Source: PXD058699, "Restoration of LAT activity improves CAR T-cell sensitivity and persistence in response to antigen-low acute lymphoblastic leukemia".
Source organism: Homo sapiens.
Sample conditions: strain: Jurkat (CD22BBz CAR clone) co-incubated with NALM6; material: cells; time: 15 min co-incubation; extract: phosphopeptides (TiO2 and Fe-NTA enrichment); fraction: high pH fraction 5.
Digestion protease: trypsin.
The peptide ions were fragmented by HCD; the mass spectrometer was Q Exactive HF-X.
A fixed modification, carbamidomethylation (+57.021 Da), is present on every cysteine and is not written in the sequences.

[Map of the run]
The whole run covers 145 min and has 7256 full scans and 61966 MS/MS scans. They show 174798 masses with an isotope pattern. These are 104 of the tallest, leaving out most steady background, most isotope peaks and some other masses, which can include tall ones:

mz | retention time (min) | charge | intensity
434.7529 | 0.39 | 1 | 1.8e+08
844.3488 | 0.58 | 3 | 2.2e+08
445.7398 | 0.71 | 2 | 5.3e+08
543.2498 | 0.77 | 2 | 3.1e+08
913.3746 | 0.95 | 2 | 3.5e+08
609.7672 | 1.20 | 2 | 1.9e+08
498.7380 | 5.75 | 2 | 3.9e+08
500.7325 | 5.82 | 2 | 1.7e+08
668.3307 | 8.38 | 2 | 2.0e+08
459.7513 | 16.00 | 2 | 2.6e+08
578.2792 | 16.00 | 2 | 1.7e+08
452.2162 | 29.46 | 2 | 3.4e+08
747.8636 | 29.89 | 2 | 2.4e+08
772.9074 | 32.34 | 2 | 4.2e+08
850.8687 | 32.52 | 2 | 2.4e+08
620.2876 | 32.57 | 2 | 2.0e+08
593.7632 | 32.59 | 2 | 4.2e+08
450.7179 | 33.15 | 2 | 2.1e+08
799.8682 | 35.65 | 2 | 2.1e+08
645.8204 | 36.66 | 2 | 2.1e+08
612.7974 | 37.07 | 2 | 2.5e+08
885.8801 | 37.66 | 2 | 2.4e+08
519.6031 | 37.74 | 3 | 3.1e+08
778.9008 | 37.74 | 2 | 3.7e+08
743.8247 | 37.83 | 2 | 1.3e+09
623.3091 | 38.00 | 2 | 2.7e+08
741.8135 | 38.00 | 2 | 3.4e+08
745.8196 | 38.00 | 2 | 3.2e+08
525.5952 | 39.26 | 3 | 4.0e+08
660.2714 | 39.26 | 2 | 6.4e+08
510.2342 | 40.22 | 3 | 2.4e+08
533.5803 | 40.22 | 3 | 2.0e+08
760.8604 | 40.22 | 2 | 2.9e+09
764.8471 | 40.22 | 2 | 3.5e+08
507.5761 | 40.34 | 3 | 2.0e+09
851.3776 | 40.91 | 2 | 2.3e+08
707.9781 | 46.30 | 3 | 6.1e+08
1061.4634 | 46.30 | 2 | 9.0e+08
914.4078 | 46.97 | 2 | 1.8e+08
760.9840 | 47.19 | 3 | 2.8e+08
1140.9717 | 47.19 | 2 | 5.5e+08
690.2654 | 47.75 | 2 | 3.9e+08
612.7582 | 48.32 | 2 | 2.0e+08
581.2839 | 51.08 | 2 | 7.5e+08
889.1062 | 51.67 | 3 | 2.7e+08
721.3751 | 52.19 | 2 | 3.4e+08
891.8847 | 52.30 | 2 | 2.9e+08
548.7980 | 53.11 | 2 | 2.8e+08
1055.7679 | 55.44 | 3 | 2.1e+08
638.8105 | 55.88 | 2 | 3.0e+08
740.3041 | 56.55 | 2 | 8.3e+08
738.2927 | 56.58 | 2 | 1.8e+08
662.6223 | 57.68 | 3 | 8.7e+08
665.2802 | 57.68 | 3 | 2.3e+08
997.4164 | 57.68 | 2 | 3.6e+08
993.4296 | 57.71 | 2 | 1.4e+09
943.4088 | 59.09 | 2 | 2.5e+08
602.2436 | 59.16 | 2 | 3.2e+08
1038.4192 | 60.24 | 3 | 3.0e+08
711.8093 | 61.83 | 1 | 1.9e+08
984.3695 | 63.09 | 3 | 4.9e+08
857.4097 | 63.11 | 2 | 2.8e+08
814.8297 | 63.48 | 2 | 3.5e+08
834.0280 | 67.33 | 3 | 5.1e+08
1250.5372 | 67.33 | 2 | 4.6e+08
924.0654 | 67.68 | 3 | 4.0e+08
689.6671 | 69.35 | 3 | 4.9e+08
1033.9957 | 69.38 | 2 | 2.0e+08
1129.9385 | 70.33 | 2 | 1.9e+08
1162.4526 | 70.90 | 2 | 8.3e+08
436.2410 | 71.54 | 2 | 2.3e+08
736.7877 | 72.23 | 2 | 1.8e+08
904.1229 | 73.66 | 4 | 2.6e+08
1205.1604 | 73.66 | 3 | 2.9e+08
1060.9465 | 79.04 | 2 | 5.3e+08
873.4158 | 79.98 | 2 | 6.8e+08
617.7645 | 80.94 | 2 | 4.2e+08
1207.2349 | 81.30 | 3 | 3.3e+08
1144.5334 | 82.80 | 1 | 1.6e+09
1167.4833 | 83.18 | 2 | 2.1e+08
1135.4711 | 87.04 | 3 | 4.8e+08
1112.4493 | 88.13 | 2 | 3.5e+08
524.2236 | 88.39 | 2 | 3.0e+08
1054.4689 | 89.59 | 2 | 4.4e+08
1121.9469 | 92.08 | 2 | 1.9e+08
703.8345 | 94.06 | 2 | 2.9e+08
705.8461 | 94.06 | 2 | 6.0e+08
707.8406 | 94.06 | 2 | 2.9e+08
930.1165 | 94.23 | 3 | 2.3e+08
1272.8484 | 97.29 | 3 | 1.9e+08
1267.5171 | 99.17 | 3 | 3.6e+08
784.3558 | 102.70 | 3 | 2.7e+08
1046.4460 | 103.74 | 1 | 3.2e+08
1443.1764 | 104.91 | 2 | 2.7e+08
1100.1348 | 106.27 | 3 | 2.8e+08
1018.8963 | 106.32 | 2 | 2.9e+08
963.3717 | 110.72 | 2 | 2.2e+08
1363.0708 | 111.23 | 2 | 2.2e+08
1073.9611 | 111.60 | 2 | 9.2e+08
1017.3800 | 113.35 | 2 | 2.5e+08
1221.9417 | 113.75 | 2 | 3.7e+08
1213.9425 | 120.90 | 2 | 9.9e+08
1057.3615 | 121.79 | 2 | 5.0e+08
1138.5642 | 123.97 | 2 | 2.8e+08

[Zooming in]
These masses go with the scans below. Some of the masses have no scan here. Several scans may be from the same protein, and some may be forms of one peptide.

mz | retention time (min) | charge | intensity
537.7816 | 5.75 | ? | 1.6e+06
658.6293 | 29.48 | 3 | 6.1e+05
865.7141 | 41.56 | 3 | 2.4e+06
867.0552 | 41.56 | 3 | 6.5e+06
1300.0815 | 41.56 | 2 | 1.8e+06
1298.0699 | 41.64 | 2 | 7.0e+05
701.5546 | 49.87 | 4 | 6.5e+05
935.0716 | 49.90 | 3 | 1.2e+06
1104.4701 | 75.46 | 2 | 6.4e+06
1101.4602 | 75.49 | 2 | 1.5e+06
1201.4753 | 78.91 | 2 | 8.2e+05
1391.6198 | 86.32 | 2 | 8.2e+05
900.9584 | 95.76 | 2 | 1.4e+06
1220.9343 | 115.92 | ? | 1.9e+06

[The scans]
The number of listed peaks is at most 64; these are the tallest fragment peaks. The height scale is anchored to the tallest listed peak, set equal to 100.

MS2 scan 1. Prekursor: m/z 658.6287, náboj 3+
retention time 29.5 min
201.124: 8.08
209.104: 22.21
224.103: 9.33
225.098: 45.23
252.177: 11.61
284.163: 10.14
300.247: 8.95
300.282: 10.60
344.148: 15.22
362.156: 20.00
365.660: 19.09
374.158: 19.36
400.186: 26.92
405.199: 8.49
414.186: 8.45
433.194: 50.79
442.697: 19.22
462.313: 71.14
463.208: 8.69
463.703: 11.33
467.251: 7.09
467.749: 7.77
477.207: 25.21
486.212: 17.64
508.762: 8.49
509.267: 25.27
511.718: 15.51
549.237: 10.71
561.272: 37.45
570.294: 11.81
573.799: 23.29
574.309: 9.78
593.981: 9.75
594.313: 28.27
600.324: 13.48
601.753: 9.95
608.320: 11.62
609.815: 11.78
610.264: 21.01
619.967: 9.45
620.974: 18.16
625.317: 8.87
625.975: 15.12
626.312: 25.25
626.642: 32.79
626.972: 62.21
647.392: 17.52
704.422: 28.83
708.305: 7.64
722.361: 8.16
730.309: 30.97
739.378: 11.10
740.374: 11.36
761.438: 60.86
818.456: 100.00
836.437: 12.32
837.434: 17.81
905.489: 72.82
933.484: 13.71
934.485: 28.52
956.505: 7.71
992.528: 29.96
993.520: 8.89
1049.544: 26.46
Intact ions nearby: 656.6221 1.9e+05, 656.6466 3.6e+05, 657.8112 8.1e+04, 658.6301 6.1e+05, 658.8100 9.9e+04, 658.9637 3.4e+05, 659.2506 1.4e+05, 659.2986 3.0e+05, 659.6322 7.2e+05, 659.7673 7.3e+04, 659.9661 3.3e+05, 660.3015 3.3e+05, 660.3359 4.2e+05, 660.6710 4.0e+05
Ranking: {"SHHAPMS(+79.97)PGSSGGGGQPLAR(+6.02)": "high, 99%"}
From: AT-rich interactive domain-containing protein 1A (ARID1A, O14497)
Fragment ions: 252.177 (y2); 462.313 (y4); 647.392 (y6); 704.422 (y7); 761.438 (y8); 818.456 (y9); 905.489 (y10); 992.528 (y11); 1049.544 (y12); 573.799 (y13++); 225.098 (b2); 362.156 (b3); 433.194 (b4); 722.361 (y16-H3PO4++); 344.148 (b3-H2O); 730.309 (b7-H3PO4); 365.660 (b7-H3PO4++); 414.186 (b8-H3PO4++); 442.697 (b9-H3PO4++); 486.212 (b10-H3PO4++); 405.199 (a4); 625.975 (precursor-H3PO4+++); 209.104 (HA internal); 626.312 (precursor-H3PO4+++ 13C); 626.642 (precursor-H3PO4+++ 13C2); 626.972 (precursor-H3PO4+++ 13C3)

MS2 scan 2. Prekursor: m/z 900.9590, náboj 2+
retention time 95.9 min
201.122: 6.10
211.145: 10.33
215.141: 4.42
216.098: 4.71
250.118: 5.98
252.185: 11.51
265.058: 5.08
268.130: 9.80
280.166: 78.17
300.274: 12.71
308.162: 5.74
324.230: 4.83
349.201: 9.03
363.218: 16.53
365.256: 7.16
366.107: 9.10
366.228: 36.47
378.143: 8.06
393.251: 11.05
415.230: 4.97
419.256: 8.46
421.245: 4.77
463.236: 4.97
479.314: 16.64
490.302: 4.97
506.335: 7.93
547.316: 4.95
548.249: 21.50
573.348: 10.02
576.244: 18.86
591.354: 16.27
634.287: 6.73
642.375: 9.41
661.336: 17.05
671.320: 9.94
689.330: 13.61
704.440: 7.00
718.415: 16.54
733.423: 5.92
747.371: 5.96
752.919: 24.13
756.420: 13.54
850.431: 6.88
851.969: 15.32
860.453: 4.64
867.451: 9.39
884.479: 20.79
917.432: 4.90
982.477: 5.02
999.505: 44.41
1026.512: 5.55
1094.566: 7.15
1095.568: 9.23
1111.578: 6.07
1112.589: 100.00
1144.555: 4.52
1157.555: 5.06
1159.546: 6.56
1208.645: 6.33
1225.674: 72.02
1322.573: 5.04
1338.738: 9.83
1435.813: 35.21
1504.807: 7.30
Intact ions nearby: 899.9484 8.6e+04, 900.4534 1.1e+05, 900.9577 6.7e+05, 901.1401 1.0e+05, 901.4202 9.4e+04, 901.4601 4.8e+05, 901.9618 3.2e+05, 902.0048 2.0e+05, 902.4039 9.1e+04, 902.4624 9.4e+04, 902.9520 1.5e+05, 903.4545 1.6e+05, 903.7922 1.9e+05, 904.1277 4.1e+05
Ranking: {"TPS(+79.97)PLILDQNYINTK(+4.03)": "fairly high, 95%", "T(+79.97)PSPLILDQNYINTK(+4.03)": "very low, 5%"}
Too few site-determining ions to place the modification firmly.
From: Cyclin-L1 (CCNL1, Q9UK58)
Fragment ions, assuming the first: 252.185 (y2); 366.228 (y3); 479.314 (y4); 642.375 (y5); 756.420 (y6); 884.479 (y7); 999.505 (y8); 1112.589 (y9); 1225.674 (y10); 1435.813 (y12); 718.415 (y12++); 850.431 (y14++); 366.107 (b3); 576.244 (b5); 689.330 (b6); 917.432 (b8); 1159.546 (b10); 349.201 (y3-NH3); 867.451 (y7-NH3); 982.477 (y8-NH3); 1094.566 (y9-H2O); 1095.568 (y9-NH3); 1208.645 (y10-NH3); 752.919 (y13-H3PO4++); 268.130 (b3-H3PO4); 591.354 (b6-H3PO4); 671.320 (b6-H2O); 704.440 (b7-H3PO4); 548.249 (a5); 661.336 (a6); 851.969 (precursor-H3PO4++); 211.145 (PL internal); 216.098 (NT internal); 265.058 (PS(+79.97) internal); 324.230 (PLI internal); 378.143 (S(+79.97)PL internal)

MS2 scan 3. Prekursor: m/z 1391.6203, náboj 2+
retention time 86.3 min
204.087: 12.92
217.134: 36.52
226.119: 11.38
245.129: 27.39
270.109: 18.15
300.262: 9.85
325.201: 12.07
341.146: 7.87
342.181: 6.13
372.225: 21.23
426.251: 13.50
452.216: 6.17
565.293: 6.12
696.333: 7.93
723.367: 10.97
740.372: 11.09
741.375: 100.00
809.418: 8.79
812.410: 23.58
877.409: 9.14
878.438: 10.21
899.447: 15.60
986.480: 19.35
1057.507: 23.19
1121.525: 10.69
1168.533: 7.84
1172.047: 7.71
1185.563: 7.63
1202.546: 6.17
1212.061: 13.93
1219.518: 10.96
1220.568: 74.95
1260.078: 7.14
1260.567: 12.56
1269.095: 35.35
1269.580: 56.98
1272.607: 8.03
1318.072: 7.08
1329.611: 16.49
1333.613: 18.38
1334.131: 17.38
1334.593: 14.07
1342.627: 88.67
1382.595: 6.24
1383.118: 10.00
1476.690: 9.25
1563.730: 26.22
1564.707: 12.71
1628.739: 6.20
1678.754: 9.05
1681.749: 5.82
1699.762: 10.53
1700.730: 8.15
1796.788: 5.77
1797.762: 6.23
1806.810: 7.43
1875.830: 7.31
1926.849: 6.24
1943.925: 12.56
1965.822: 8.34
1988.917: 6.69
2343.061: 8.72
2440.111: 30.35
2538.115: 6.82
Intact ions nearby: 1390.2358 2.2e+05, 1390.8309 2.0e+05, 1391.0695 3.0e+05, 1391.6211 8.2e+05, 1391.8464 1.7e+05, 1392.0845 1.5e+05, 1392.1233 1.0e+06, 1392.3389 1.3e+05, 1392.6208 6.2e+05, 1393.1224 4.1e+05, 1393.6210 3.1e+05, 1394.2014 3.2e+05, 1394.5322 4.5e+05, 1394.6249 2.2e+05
Ranking: {"FPPPQELS(+79.97)QDSFGSQASSAPSMTSSK(+4.03)": "high, 99%"}
From: AT-rich interactive domain-containing protein 1A (ARID1A, O14497)
Fragment ions: 325.201 (y3); 426.251 (y4); 741.375 (y7); 812.410 (y8); 899.447 (y9); 986.480 (y10); 1057.507 (y11); 1185.563 (y12); 1272.607 (y13); 1329.611 (y14); 1476.690 (y15); 1563.730 (y16); 1678.754 (y17); 1806.810 (y18); 2538.115 (y24); 1318.072 (y25++); 245.129 (b2); 342.181 (b3); 696.333 (b6); 809.418 (b7); 1219.518 (b10); 1796.788 (b16); 723.367 (y7-H2O); 1168.533 (y12-NH3); 1875.830 (y19-H3PO4); 1988.917 (y20-H3PO4); 2343.061 (y23-H3PO4); 1172.047 (y23-H3PO4++); 2440.111 (y24-H3PO4); 1220.568 (y24-H3PO4++); 1260.567 (y24-H2O++); 1269.095 (y25-H3PO4++); 878.438 (b8-H3PO4); 1121.525 (b10-H3PO4); 217.134 (a2); 1342.627 (precursor-H3PO4++); 1382.595 (precursor-H2O++); 1383.118 (precursor-NH3++); 226.119 (PQ internal); 452.216 (PPQE internal)

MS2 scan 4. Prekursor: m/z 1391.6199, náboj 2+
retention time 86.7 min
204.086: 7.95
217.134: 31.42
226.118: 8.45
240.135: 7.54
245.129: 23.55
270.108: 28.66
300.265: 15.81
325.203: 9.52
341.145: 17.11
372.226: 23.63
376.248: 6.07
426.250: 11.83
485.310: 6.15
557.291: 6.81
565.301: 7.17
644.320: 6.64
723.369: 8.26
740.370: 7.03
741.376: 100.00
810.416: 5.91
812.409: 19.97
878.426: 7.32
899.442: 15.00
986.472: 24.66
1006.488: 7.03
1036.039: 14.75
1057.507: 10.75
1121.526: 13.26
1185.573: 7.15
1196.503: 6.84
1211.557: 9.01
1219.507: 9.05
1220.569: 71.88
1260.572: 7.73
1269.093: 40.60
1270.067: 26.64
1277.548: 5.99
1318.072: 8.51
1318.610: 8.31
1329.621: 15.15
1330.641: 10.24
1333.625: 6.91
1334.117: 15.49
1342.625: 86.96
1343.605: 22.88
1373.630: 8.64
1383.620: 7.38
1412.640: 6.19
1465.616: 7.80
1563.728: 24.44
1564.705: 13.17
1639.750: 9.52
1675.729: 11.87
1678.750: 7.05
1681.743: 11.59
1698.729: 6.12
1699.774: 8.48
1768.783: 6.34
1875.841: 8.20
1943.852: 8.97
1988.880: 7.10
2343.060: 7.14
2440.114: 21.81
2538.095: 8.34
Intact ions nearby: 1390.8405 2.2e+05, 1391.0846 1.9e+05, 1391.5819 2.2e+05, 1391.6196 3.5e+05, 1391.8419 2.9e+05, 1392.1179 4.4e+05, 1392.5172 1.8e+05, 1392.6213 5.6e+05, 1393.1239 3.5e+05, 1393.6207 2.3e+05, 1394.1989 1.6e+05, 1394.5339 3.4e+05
The same precursor as scan 3 and at about the same time. The peaks in common include that scan's y10, y11, y12, y14, y16, y17, y24 and y25++.
Ranking: {"FPPPQELS(+79.97)QDSFGSQASSAPSMTSSK(+4.03)": "high, 99%"}
From: AT-rich interactive domain-containing protein 1A (ARID1A, O14497)
Fragment ions: 325.203 (y3); 426.250 (y4); 557.291 (y5); 644.320 (y6); 741.376 (y7); 812.409 (y8); 899.442 (y9); 986.472 (y10); 1057.507 (y11); 1185.573 (y12); 1329.621 (y14); 1563.728 (y16); 1678.750 (y17); 2538.095 (y24); 1318.072 (y25++); 245.129 (b2); 1219.507 (b10); 723.369 (y7-H2O); 1875.841 (y19-H3PO4); 2343.060 (y23-H3PO4); 2440.114 (y24-H3PO4); 1220.569 (y24-H3PO4++); 1269.093 (y25-H3PO4++); 878.426 (b8-H3PO4); 1006.488 (b9-H3PO4); 1121.526 (b10-H3PO4); 1412.640 (b13-H3PO4); 1943.852 (b19-H3PO4); 217.134 (a2); 1342.625 (precursor-H3PO4++); 226.118 (PQ internal); 565.301 (PPQEL internal)

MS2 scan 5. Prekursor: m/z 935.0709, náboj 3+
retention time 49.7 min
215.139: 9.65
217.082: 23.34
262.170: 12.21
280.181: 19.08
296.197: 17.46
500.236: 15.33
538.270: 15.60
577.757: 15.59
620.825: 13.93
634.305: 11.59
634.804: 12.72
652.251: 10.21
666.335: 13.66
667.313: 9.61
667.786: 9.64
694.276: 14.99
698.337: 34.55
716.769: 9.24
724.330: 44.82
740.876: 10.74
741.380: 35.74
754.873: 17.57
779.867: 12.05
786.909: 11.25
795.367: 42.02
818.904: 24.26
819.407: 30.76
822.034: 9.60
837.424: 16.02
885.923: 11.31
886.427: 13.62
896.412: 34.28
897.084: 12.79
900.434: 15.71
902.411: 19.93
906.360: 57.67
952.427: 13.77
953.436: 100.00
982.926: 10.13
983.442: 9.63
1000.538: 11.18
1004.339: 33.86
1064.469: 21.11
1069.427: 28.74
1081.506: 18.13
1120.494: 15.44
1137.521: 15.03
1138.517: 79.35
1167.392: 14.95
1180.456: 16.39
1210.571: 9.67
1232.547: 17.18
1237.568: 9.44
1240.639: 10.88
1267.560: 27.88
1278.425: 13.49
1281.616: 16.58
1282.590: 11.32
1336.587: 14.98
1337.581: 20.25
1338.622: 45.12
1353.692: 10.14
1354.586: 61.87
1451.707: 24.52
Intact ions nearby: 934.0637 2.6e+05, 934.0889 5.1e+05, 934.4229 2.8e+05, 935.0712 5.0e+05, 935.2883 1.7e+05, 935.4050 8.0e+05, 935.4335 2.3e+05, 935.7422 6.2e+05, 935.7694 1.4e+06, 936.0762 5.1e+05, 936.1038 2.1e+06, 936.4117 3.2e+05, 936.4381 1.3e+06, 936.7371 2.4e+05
Ranking: {"AGIPQHHPPM(+15.99)AQNLQYPDDS(+79.97)DDEK(+4.03)": "fairly high, 90%"}
From: Nectin-1 (NECTIN1, Q15223)
Fragment ions: 280.181 (y2); 1004.339 (y8); 1167.392 (y9); 741.380 (b7); 1281.616 (b12); 698.337 (b13++); 754.873 (b14++); 818.904 (b15++); 900.434 (b16++); 262.170 (y2-H2O); 694.276 (y6-H3PO4); 906.360 (y8-H3PO4); 1069.427 (y9-H3PO4); 1278.425 (y10-NH3); 982.926 (y17-H3PO4++); 1232.547 (y21-H3PO4++); 902.411 (precursor-H3PO4+++); 500.236 (PQHH internal); 819.407 (b15++ 13C)

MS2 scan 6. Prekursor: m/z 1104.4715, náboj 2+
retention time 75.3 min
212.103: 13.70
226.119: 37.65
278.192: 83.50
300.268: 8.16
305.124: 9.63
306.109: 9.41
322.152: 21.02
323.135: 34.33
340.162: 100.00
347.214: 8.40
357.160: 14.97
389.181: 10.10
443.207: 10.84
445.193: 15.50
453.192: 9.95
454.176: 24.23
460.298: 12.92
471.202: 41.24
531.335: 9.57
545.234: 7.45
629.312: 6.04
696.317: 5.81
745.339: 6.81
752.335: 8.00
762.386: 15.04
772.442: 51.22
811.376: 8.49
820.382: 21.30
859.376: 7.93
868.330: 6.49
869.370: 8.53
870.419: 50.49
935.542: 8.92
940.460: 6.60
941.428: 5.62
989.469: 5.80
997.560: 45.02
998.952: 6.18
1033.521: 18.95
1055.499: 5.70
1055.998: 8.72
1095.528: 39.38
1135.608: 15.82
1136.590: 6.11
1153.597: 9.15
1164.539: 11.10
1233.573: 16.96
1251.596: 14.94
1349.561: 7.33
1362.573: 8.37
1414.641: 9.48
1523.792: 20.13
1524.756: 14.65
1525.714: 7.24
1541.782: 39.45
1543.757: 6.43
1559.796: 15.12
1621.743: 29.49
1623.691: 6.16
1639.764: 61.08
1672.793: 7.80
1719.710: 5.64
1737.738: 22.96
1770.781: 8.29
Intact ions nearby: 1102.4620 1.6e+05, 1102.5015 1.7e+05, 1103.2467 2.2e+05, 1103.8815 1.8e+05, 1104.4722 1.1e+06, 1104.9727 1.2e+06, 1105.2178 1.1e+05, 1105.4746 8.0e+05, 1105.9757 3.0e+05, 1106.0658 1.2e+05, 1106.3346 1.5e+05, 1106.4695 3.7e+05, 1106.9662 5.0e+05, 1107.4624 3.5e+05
Ranking: {"NPQMPQYSS(+79.97)PQPGSALS(+79.97)PR(+6.02)": "fairly high, 90%", "NPQMPQYS(+79.97)SPQPGSALS(+79.97)PR(+6.02)": "very low, 5%"}
Too few site-determining ions to place the modification firmly.
From: AT-rich interactive domain-containing protein 1A (ARID1A, O14497)
Fragment ions, assuming the first: 278.192 (y2); 445.193 (y3); 629.312 (y5); 870.419 (y8); 1095.528 (y10); 1349.561 (y12); 1737.738 (y15); 869.370 (y15++); 212.103 (b2); 340.162 (b3); 471.202 (b4); 696.317 (b6); 859.376 (b7); 347.214 (y3-H3PO4); 460.298 (y4-H3PO4); 531.335 (y5-H3PO4); 772.442 (y8-H3PO4); 997.560 (y10-H3PO4); 1414.641 (y13-H3PO4); 1639.764 (y15-H3PO4); 1719.710 (y15-H2O); 820.382 (y15-H3PO4++); 322.152 (b3-H2O); 323.135 (b3-NH3); 453.192 (b4-H2O); 454.176 (b4-NH3); 443.207 (a4); 226.119 (PQ internal); 357.160 (PQM internal); 389.181 (PQY internal); 745.339 (PQMPQY internal)

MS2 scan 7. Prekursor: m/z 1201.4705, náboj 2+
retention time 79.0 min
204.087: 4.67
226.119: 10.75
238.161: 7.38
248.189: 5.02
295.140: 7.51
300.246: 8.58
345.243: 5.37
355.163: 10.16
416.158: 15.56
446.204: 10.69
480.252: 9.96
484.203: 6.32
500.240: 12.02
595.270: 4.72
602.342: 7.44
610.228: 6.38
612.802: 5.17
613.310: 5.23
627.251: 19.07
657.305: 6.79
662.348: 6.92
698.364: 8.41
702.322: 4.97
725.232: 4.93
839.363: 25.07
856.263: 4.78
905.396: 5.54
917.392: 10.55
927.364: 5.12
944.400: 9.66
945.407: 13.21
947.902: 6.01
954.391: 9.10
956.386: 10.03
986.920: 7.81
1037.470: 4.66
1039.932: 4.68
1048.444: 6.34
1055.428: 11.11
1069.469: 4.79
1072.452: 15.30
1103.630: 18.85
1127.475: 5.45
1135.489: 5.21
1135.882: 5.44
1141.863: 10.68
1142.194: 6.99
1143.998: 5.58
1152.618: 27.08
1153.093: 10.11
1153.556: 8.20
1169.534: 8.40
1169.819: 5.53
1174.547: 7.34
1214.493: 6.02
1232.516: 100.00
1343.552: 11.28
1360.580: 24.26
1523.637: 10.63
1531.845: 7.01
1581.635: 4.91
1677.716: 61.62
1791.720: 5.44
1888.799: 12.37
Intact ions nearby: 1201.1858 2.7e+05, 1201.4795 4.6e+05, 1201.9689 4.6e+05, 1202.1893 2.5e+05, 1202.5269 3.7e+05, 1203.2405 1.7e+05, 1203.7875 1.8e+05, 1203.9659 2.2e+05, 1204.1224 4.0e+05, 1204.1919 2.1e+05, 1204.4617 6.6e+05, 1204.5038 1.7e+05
Ranking: {"NSMT(+79.97)PNPGYQPSMNTSDMMGR(+6.02)": "medium, 70%", "NS(+79.97)MTPNPGYQPSMNTSDMMGR(+6.02)": "very low, 30%"}
Too few site-determining ions to place the modification firmly.
From: AT-rich interactive domain-containing protein 1A (ARID1A, O14497)
Fragment ions, assuming the first: 238.161 (y2); 500.240 (y4); 917.392 (y8); 1048.444 (y9); 1232.516 (y11); 1360.580 (y12); 1523.637 (y13); 1677.716 (y15); 839.363 (y15++); 1888.799 (y17); 725.232 (b6); 1214.493 (y11-H2O); 1343.552 (y12-NH3); 416.158 (b4-H3PO4); 627.251 (b6-H3PO4); 944.400 (b9-H3PO4); 1072.452 (b10-H3PO4); 226.119 (QP internal); 446.204 (PGYQ internal)

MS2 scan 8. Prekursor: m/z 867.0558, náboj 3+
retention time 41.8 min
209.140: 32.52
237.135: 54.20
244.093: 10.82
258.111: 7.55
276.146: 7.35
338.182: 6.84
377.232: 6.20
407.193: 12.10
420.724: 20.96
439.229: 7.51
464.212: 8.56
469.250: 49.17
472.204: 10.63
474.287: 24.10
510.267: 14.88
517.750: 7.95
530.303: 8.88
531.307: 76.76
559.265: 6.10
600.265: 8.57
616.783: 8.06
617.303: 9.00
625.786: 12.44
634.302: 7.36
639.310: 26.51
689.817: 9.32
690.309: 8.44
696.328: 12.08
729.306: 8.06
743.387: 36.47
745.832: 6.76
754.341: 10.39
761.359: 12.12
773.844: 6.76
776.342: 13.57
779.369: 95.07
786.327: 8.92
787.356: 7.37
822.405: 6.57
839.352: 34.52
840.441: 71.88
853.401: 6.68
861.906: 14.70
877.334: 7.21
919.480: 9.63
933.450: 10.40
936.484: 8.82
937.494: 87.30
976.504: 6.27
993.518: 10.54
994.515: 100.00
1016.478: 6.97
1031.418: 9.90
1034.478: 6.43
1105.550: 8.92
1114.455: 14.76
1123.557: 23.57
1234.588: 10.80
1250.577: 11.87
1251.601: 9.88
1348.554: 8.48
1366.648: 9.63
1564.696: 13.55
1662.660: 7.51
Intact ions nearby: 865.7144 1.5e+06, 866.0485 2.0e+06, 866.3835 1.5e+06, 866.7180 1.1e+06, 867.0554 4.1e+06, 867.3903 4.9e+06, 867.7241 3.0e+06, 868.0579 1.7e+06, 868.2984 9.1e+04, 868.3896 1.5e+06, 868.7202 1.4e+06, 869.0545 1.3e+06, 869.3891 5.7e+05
Ranking: {"HVTTAEGT(+79.97)PGTTDQEGPPPDGPPEK(+4.03)": "high, 99%"}
From: AT-rich interactive domain-containing protein 1A (ARID1A, O14497)
Fragment ions: 377.232 (y3); 474.287 (y4); 531.307 (y5); 743.387 (y7); 840.441 (y8); 420.724 (y8++); 937.494 (y9); 469.250 (y9++); 994.515 (y10); 1123.557 (y11); 1366.648 (y13); 861.906 (y17++); 237.135 (b2); 338.182 (b3); 439.229 (b4); 510.267 (b5); 639.310 (b6); 696.328 (b7); 1031.418 (b10); 1662.660 (b16); 919.480 (y9-H2O); 976.504 (y10-H2O); 1105.550 (y11-H2O); 1234.588 (y12-NH3); 617.303 (y12-H2O++); 853.401 (y17-NH3++); 779.369 (b8-H3PO4); 933.450 (b10-H3PO4); 1114.455 (b11-H2O); 517.750 (b11-H3PO4++); 625.786 (b13-H3PO4++); 689.817 (b14-H3PO4++); 754.341 (b15-H3PO4++); 1564.696 (b16-H3PO4); 209.140 (a2); 244.093 (DQ internal); 258.111 (QE internal); 407.193 (PPPD internal); 464.212 (PPPDG internal); 472.204 (PGTTD internal); 600.265 (PGTTDQ internal)

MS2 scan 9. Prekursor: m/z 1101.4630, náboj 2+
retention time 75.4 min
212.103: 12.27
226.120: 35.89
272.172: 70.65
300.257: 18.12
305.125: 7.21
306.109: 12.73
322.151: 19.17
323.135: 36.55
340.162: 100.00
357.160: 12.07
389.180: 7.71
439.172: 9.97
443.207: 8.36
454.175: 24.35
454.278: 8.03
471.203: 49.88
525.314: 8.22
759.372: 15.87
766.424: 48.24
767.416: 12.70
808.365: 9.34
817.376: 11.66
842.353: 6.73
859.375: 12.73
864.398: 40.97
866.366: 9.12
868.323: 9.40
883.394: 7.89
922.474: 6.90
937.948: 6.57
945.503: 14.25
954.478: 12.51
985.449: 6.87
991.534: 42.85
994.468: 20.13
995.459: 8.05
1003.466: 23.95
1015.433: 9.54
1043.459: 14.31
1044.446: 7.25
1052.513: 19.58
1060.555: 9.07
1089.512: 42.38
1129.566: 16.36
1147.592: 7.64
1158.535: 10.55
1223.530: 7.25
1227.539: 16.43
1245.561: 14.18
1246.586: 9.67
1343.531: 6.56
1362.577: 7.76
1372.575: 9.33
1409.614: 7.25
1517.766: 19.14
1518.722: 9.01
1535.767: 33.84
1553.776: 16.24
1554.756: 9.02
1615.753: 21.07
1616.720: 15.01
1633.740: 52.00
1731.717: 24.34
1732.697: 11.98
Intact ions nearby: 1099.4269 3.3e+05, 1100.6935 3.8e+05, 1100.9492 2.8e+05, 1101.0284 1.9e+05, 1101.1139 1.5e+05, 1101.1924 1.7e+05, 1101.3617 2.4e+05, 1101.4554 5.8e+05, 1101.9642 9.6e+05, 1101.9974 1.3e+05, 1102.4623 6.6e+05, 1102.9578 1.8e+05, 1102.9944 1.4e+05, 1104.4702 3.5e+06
Compared with scan 6, the neutral mass is about 6.02 Da lighter. The peaks in common include that scan's b2, b3, b4 and b7. Moved by the same mass: scan 6's y2 to 272.172, y3 to 439.172, y8 to 864.398, y10 to 1089.512, y12 to 1343.531.
Ranking: {"NPQMPQYSS(+79.97)PQPGSALS(+79.97)PR": "fairly high, 90%", "NPQMPQYS(+79.97)SPQPGSALS(+79.97)PR": "very low, 5%"}
Too few site-determining ions to place the modification firmly.
From: AT-rich interactive domain-containing protein 1A (ARID1A, O14497)
Fragment ions, assuming the first: 272.172 (y2); 439.172 (y3); 864.398 (y8); 1089.512 (y10); 1343.531 (y12); 1731.717 (y15); 866.366 (y15++); 1044.446 (y18++); 212.103 (b2); 340.162 (b3); 471.203 (b4); 859.375 (b7); 454.278 (y4-H3PO4); 525.314 (y5-H3PO4); 766.424 (y8-H3PO4); 991.534 (y10-H3PO4); 1158.535 (y11-H3PO4); 1245.561 (y12-H3PO4); 1633.740 (y15-H3PO4); 817.376 (y15-H3PO4++); 995.459 (y18-H3PO4++); 322.151 (b3-H2O); 323.135 (b3-NH3); 454.175 (b4-NH3); 842.353 (b7-NH3); 1015.433 (b9-H3PO4); 443.207 (a4); 226.120 (PQ internal); 357.160 (PQM internal); 389.180 (PQY internal)

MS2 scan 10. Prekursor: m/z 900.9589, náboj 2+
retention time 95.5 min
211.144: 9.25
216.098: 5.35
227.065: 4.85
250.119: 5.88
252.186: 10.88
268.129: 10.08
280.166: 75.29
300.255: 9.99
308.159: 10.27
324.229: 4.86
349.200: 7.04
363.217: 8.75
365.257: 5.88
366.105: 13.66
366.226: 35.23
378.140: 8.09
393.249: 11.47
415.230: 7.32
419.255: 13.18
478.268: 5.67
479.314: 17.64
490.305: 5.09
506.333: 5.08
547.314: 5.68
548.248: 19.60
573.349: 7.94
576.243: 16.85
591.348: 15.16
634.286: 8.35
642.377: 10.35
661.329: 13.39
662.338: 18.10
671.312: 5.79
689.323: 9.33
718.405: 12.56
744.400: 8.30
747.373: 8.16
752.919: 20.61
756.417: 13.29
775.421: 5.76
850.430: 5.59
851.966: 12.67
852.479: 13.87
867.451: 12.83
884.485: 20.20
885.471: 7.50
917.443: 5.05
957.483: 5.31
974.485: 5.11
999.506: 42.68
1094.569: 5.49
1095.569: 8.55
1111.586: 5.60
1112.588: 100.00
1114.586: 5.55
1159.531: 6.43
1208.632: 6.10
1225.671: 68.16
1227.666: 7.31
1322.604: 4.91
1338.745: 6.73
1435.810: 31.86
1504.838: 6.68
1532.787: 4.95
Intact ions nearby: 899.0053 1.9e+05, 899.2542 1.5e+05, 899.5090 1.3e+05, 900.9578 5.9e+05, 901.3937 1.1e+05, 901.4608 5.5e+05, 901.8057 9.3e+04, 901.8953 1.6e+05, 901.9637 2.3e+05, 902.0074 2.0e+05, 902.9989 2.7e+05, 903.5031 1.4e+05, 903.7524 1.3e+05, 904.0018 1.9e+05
Same precursor as scan 2 and at about the same time. Shared peaks include scan 2's y6, y7, y8, y9, y10, y12, y12++ and y14++.
Ranking: {"TPS(+79.97)PLILDQNYINTK(+4.03)": "high, 98%"}
From: Cyclin-L1 (CCNL1, Q9UK58)
Fragment ions: 252.186 (y2); 366.226 (y3); 479.314 (y4); 642.377 (y5); 756.417 (y6); 884.485 (y7); 999.506 (y8); 1112.588 (y9); 1225.671 (y10); 1338.745 (y11); 1435.810 (y12); 718.405 (y12++); 850.430 (y14++); 366.105 (b3); 576.243 (b5); 689.323 (b6); 917.443 (b8); 1159.531 (b10); 1322.604 (b11); 349.200 (y3-NH3); 867.451 (y7-NH3); 1094.569 (y9-H2O); 1095.569 (y9-NH3); 1208.632 (y10-NH3); 1504.838 (y13-H3PO4); 752.919 (y13-H3PO4++); 268.129 (b3-H3PO4); 478.268 (b5-H3PO4); 591.348 (b6-H3PO4); 671.312 (b6-H2O); 548.248 (a5); 661.329 (a6); 851.966 (precursor-H3PO4++); 211.144 (PL internal); 216.098 (NT internal); 324.229 (PLI internal); 378.140 (S(+79.97)PL internal)

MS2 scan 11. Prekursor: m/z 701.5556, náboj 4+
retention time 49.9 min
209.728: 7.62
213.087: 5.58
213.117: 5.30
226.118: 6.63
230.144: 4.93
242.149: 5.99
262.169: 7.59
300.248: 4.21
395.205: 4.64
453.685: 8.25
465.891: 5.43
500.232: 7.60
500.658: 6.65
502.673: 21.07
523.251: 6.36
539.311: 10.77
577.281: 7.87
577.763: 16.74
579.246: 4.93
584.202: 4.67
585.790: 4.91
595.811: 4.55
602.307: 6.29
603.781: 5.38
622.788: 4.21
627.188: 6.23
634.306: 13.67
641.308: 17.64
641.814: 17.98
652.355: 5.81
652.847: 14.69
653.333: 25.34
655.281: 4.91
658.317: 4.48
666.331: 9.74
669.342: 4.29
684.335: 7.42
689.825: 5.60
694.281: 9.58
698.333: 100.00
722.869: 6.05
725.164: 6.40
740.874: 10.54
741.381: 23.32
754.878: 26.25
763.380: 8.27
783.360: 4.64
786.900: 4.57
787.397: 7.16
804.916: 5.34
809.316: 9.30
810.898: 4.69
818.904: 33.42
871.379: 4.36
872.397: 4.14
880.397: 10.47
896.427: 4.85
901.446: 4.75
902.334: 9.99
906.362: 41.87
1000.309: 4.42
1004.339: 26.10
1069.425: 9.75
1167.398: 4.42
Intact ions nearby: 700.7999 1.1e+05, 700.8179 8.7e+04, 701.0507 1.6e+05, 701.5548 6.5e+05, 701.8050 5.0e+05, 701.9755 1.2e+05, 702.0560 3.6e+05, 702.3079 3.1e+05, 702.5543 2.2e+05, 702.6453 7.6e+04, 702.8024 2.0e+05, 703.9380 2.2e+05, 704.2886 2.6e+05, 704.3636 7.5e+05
The same neutral mass as scan 5, in a different charge state and at about the same time. Shared peaks include scan 5's b7, b13++, b14++, b15++, y8 and y9.
Ranking: {"AGIPQHHPPM(+15.99)AQNLQYPDDS(+79.97)DDEK(+4.03)": "high, 99%"}
From: Nectin-1 (NECTIN1, Q15223)
Fragment ions: 395.205 (y3); 1004.339 (y8); 502.673 (y8++); 1167.398 (y9); 584.202 (y9++); 242.149 (b3); 741.381 (b7); 577.281 (b11++); 641.308 (b12++); 698.333 (b13++); 465.891 (b13+++); 754.878 (b14++); 818.904 (b15++); 262.169 (y2-H2O); 694.281 (y6-H3PO4); 809.316 (y7-H3PO4); 906.362 (y8-H3PO4); 453.685 (y8-H3PO4++); 1069.425 (y9-H3PO4); 689.825 (b13-NH3++); 213.087 (PD internal); 226.118 (PQ internal); 500.232 (PQHH internal); 725.164 (PDDS(+79.97)DD internal); 641.814 (b12++ 13C)

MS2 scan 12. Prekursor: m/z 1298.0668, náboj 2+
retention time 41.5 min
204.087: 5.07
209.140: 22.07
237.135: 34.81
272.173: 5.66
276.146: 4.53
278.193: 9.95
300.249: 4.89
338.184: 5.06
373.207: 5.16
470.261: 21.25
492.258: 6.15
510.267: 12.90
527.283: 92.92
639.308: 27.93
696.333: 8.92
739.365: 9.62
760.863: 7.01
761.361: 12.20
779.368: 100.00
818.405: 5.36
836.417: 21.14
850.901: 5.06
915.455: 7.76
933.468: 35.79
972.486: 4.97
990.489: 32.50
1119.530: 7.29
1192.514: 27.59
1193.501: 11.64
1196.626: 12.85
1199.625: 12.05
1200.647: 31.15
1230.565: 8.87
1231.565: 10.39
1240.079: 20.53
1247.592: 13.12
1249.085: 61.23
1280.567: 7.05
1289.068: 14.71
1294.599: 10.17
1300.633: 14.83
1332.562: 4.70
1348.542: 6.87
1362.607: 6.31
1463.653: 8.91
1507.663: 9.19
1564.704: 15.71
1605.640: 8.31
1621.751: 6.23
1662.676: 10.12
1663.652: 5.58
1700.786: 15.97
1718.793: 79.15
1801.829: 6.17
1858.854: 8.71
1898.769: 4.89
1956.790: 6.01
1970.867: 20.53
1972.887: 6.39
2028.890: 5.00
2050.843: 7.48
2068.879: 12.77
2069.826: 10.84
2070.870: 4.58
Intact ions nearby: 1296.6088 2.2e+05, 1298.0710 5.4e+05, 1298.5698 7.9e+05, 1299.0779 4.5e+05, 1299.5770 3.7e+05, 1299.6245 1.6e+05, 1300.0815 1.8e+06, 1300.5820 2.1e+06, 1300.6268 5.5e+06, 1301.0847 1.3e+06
Relative to scan 8, the neutral mass is about 4.03 Da lighter. The peaks in common include scan 8's b2, b3, b5, b6, b7 and b16. Moved by the same mass: that scan's y3 to 373.207, y4 to 470.261, y5 to 527.283, y7 to 739.365, y8 to 836.417.
Ranking: {"HVTTAEGT(+79.97)PGTTDQEGPPPDGPPEK": "fairly high, 95%"}
From: AT-rich interactive domain-containing protein 1A (ARID1A, O14497)
Fragment ions: 373.207 (y3); 470.261 (y4); 527.283 (y5); 739.365 (y7); 836.417 (y8); 933.468 (y9); 990.489 (y10); 1119.530 (y11); 1247.592 (y12); 1362.607 (y13); 1463.653 (y14); 1564.704 (y15); 1621.751 (y16); 1718.793 (y17); 237.135 (b2); 338.184 (b3); 510.267 (b5); 639.308 (b6); 696.333 (b7); 1348.542 (b13); 1605.640 (b15); 1662.676 (b16); 2068.879 (b20); 818.405 (y8-H2O); 915.455 (y9-H2O); 972.486 (y10-H2O); 1230.565 (y12-NH3); 1700.786 (y17-H2O); 850.901 (y17-H2O++); 1801.829 (y18-H3PO4); 1858.854 (y19-H3PO4); 492.258 (b5-H2O); 779.368 (b8-H3PO4); 1507.663 (b15-H3PO4); 1970.867 (b20-H3PO4); 2050.843 (b20-H2O); 209.140 (a2); 1249.085 (precursor-H3PO4++); 1289.068 (precursor-H2O++); 1231.565 (y12-NH3 13C)

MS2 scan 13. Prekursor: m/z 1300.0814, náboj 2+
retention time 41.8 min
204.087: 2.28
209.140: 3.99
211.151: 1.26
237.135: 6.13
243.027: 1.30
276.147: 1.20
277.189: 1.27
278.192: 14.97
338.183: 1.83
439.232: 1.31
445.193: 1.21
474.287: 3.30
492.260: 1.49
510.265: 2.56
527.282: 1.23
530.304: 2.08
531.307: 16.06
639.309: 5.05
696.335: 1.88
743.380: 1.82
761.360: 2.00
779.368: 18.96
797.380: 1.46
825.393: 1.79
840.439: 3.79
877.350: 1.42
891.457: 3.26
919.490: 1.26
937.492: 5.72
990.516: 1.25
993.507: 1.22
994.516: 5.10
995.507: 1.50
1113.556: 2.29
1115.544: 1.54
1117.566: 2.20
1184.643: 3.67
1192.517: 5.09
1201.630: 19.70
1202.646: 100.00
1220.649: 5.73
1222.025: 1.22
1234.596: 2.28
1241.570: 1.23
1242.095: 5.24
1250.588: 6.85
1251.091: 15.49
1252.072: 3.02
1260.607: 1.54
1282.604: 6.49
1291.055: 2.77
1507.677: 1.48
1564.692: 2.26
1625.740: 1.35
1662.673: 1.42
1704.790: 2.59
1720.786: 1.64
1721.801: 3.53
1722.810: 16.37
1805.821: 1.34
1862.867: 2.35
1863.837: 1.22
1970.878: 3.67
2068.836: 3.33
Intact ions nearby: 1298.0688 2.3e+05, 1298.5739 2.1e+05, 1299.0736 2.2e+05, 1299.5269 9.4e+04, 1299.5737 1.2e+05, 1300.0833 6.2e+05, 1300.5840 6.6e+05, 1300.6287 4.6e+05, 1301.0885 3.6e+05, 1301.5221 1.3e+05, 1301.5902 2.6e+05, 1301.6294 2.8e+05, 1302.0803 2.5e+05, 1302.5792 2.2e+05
The same neutral mass as scan 8, in a different charge state and at about the same time. Recurring here: scan 8's b7, b16, y4, y5, y7, y8, y9 and y10.
Ranking: {"HVTTAEGT(+79.97)PGTTDQEGPPPDGPPEK(+4.03)": "fairly high, 95%"}
From: AT-rich interactive domain-containing protein 1A (ARID1A, O14497)
Fragment ions: 474.287 (y4); 531.307 (y5); 743.380 (y7); 840.439 (y8); 937.492 (y9); 994.516 (y10); 1625.740 (y16); 1722.810 (y17); 237.135 (b2); 338.183 (b3); 439.232 (b4); 510.265 (b5); 639.309 (b6); 696.335 (b7); 877.350 (b8); 1662.673 (b16); 2068.836 (b20); 919.490 (y9-H2O); 1234.596 (y12-NH3); 1704.790 (y17-H2O); 1862.867 (y19-H3PO4); 492.260 (b5-H2O); 779.368 (b8-H3PO4); 1507.677 (b15-H3PO4); 1564.692 (b16-H3PO4); 1970.878 (b20-H3PO4); 209.140 (a2); 1251.091 (precursor-H3PO4++); 1291.055 (precursor-H2O++)

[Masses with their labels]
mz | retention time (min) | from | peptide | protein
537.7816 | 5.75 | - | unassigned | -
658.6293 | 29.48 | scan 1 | SHHAPMS(+79.97)PGSSGGGGQPLAR(+6.02) | ARID1A
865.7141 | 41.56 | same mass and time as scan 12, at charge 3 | HVTTAEGT(+79.97)PGTTDQEGPPPDGPPEK | ARID1A
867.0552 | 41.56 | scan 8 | HVTTAEGT(+79.97)PGTTDQEGPPPDGPPEK(+4.03) | ARID1A
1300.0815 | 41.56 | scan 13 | HVTTAEGT(+79.97)PGTTDQEGPPPDGPPEK(+4.03) | ARID1A
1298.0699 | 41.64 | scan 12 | HVTTAEGT(+79.97)PGTTDQEGPPPDGPPEK | ARID1A
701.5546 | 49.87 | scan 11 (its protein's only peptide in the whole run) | AGIPQHHPPM(+15.99)AQNLQYPDDS(+79.97)DDEK(+4.03) | NECTIN1 (rests on one peptide)
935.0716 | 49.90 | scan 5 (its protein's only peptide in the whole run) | AGIPQHHPPM(+15.99)AQNLQYPDDS(+79.97)DDEK(+4.03) | NECTIN1 (rests on one peptide)
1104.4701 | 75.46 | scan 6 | NPQMPQYSS(+79.97)PQPGSALS(+79.97)PR(+6.02) (site uncertain) | ARID1A
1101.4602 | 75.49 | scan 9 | NPQMPQYSS(+79.97)PQPGSALS(+79.97)PR (site uncertain) | ARID1A
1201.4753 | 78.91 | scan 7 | NSMT(+79.97)PNPGYQPSMNTSDMMGR(+6.02) (site uncertain) | ARID1A
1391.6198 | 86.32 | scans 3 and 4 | FPPPQELS(+79.97)QDSFGSQASSAPSMTSSK(+4.03) | ARID1A
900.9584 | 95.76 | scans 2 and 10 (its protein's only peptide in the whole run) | TPS(+79.97)PLILDQNYINTK(+4.03) | CCNL1 (rests on one peptide)
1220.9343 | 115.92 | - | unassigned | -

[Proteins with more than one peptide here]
- Scans 1, 3, 4, 6, 7, 8, 9, 12 and 13: 5 peptides of AT-rich interactive domain-containing protein 1A (ARID1A, O14497). These scans cover residues 357-376, 597-622, 756-774, 1203-1223 and 1881-1905 of its 2285 residues.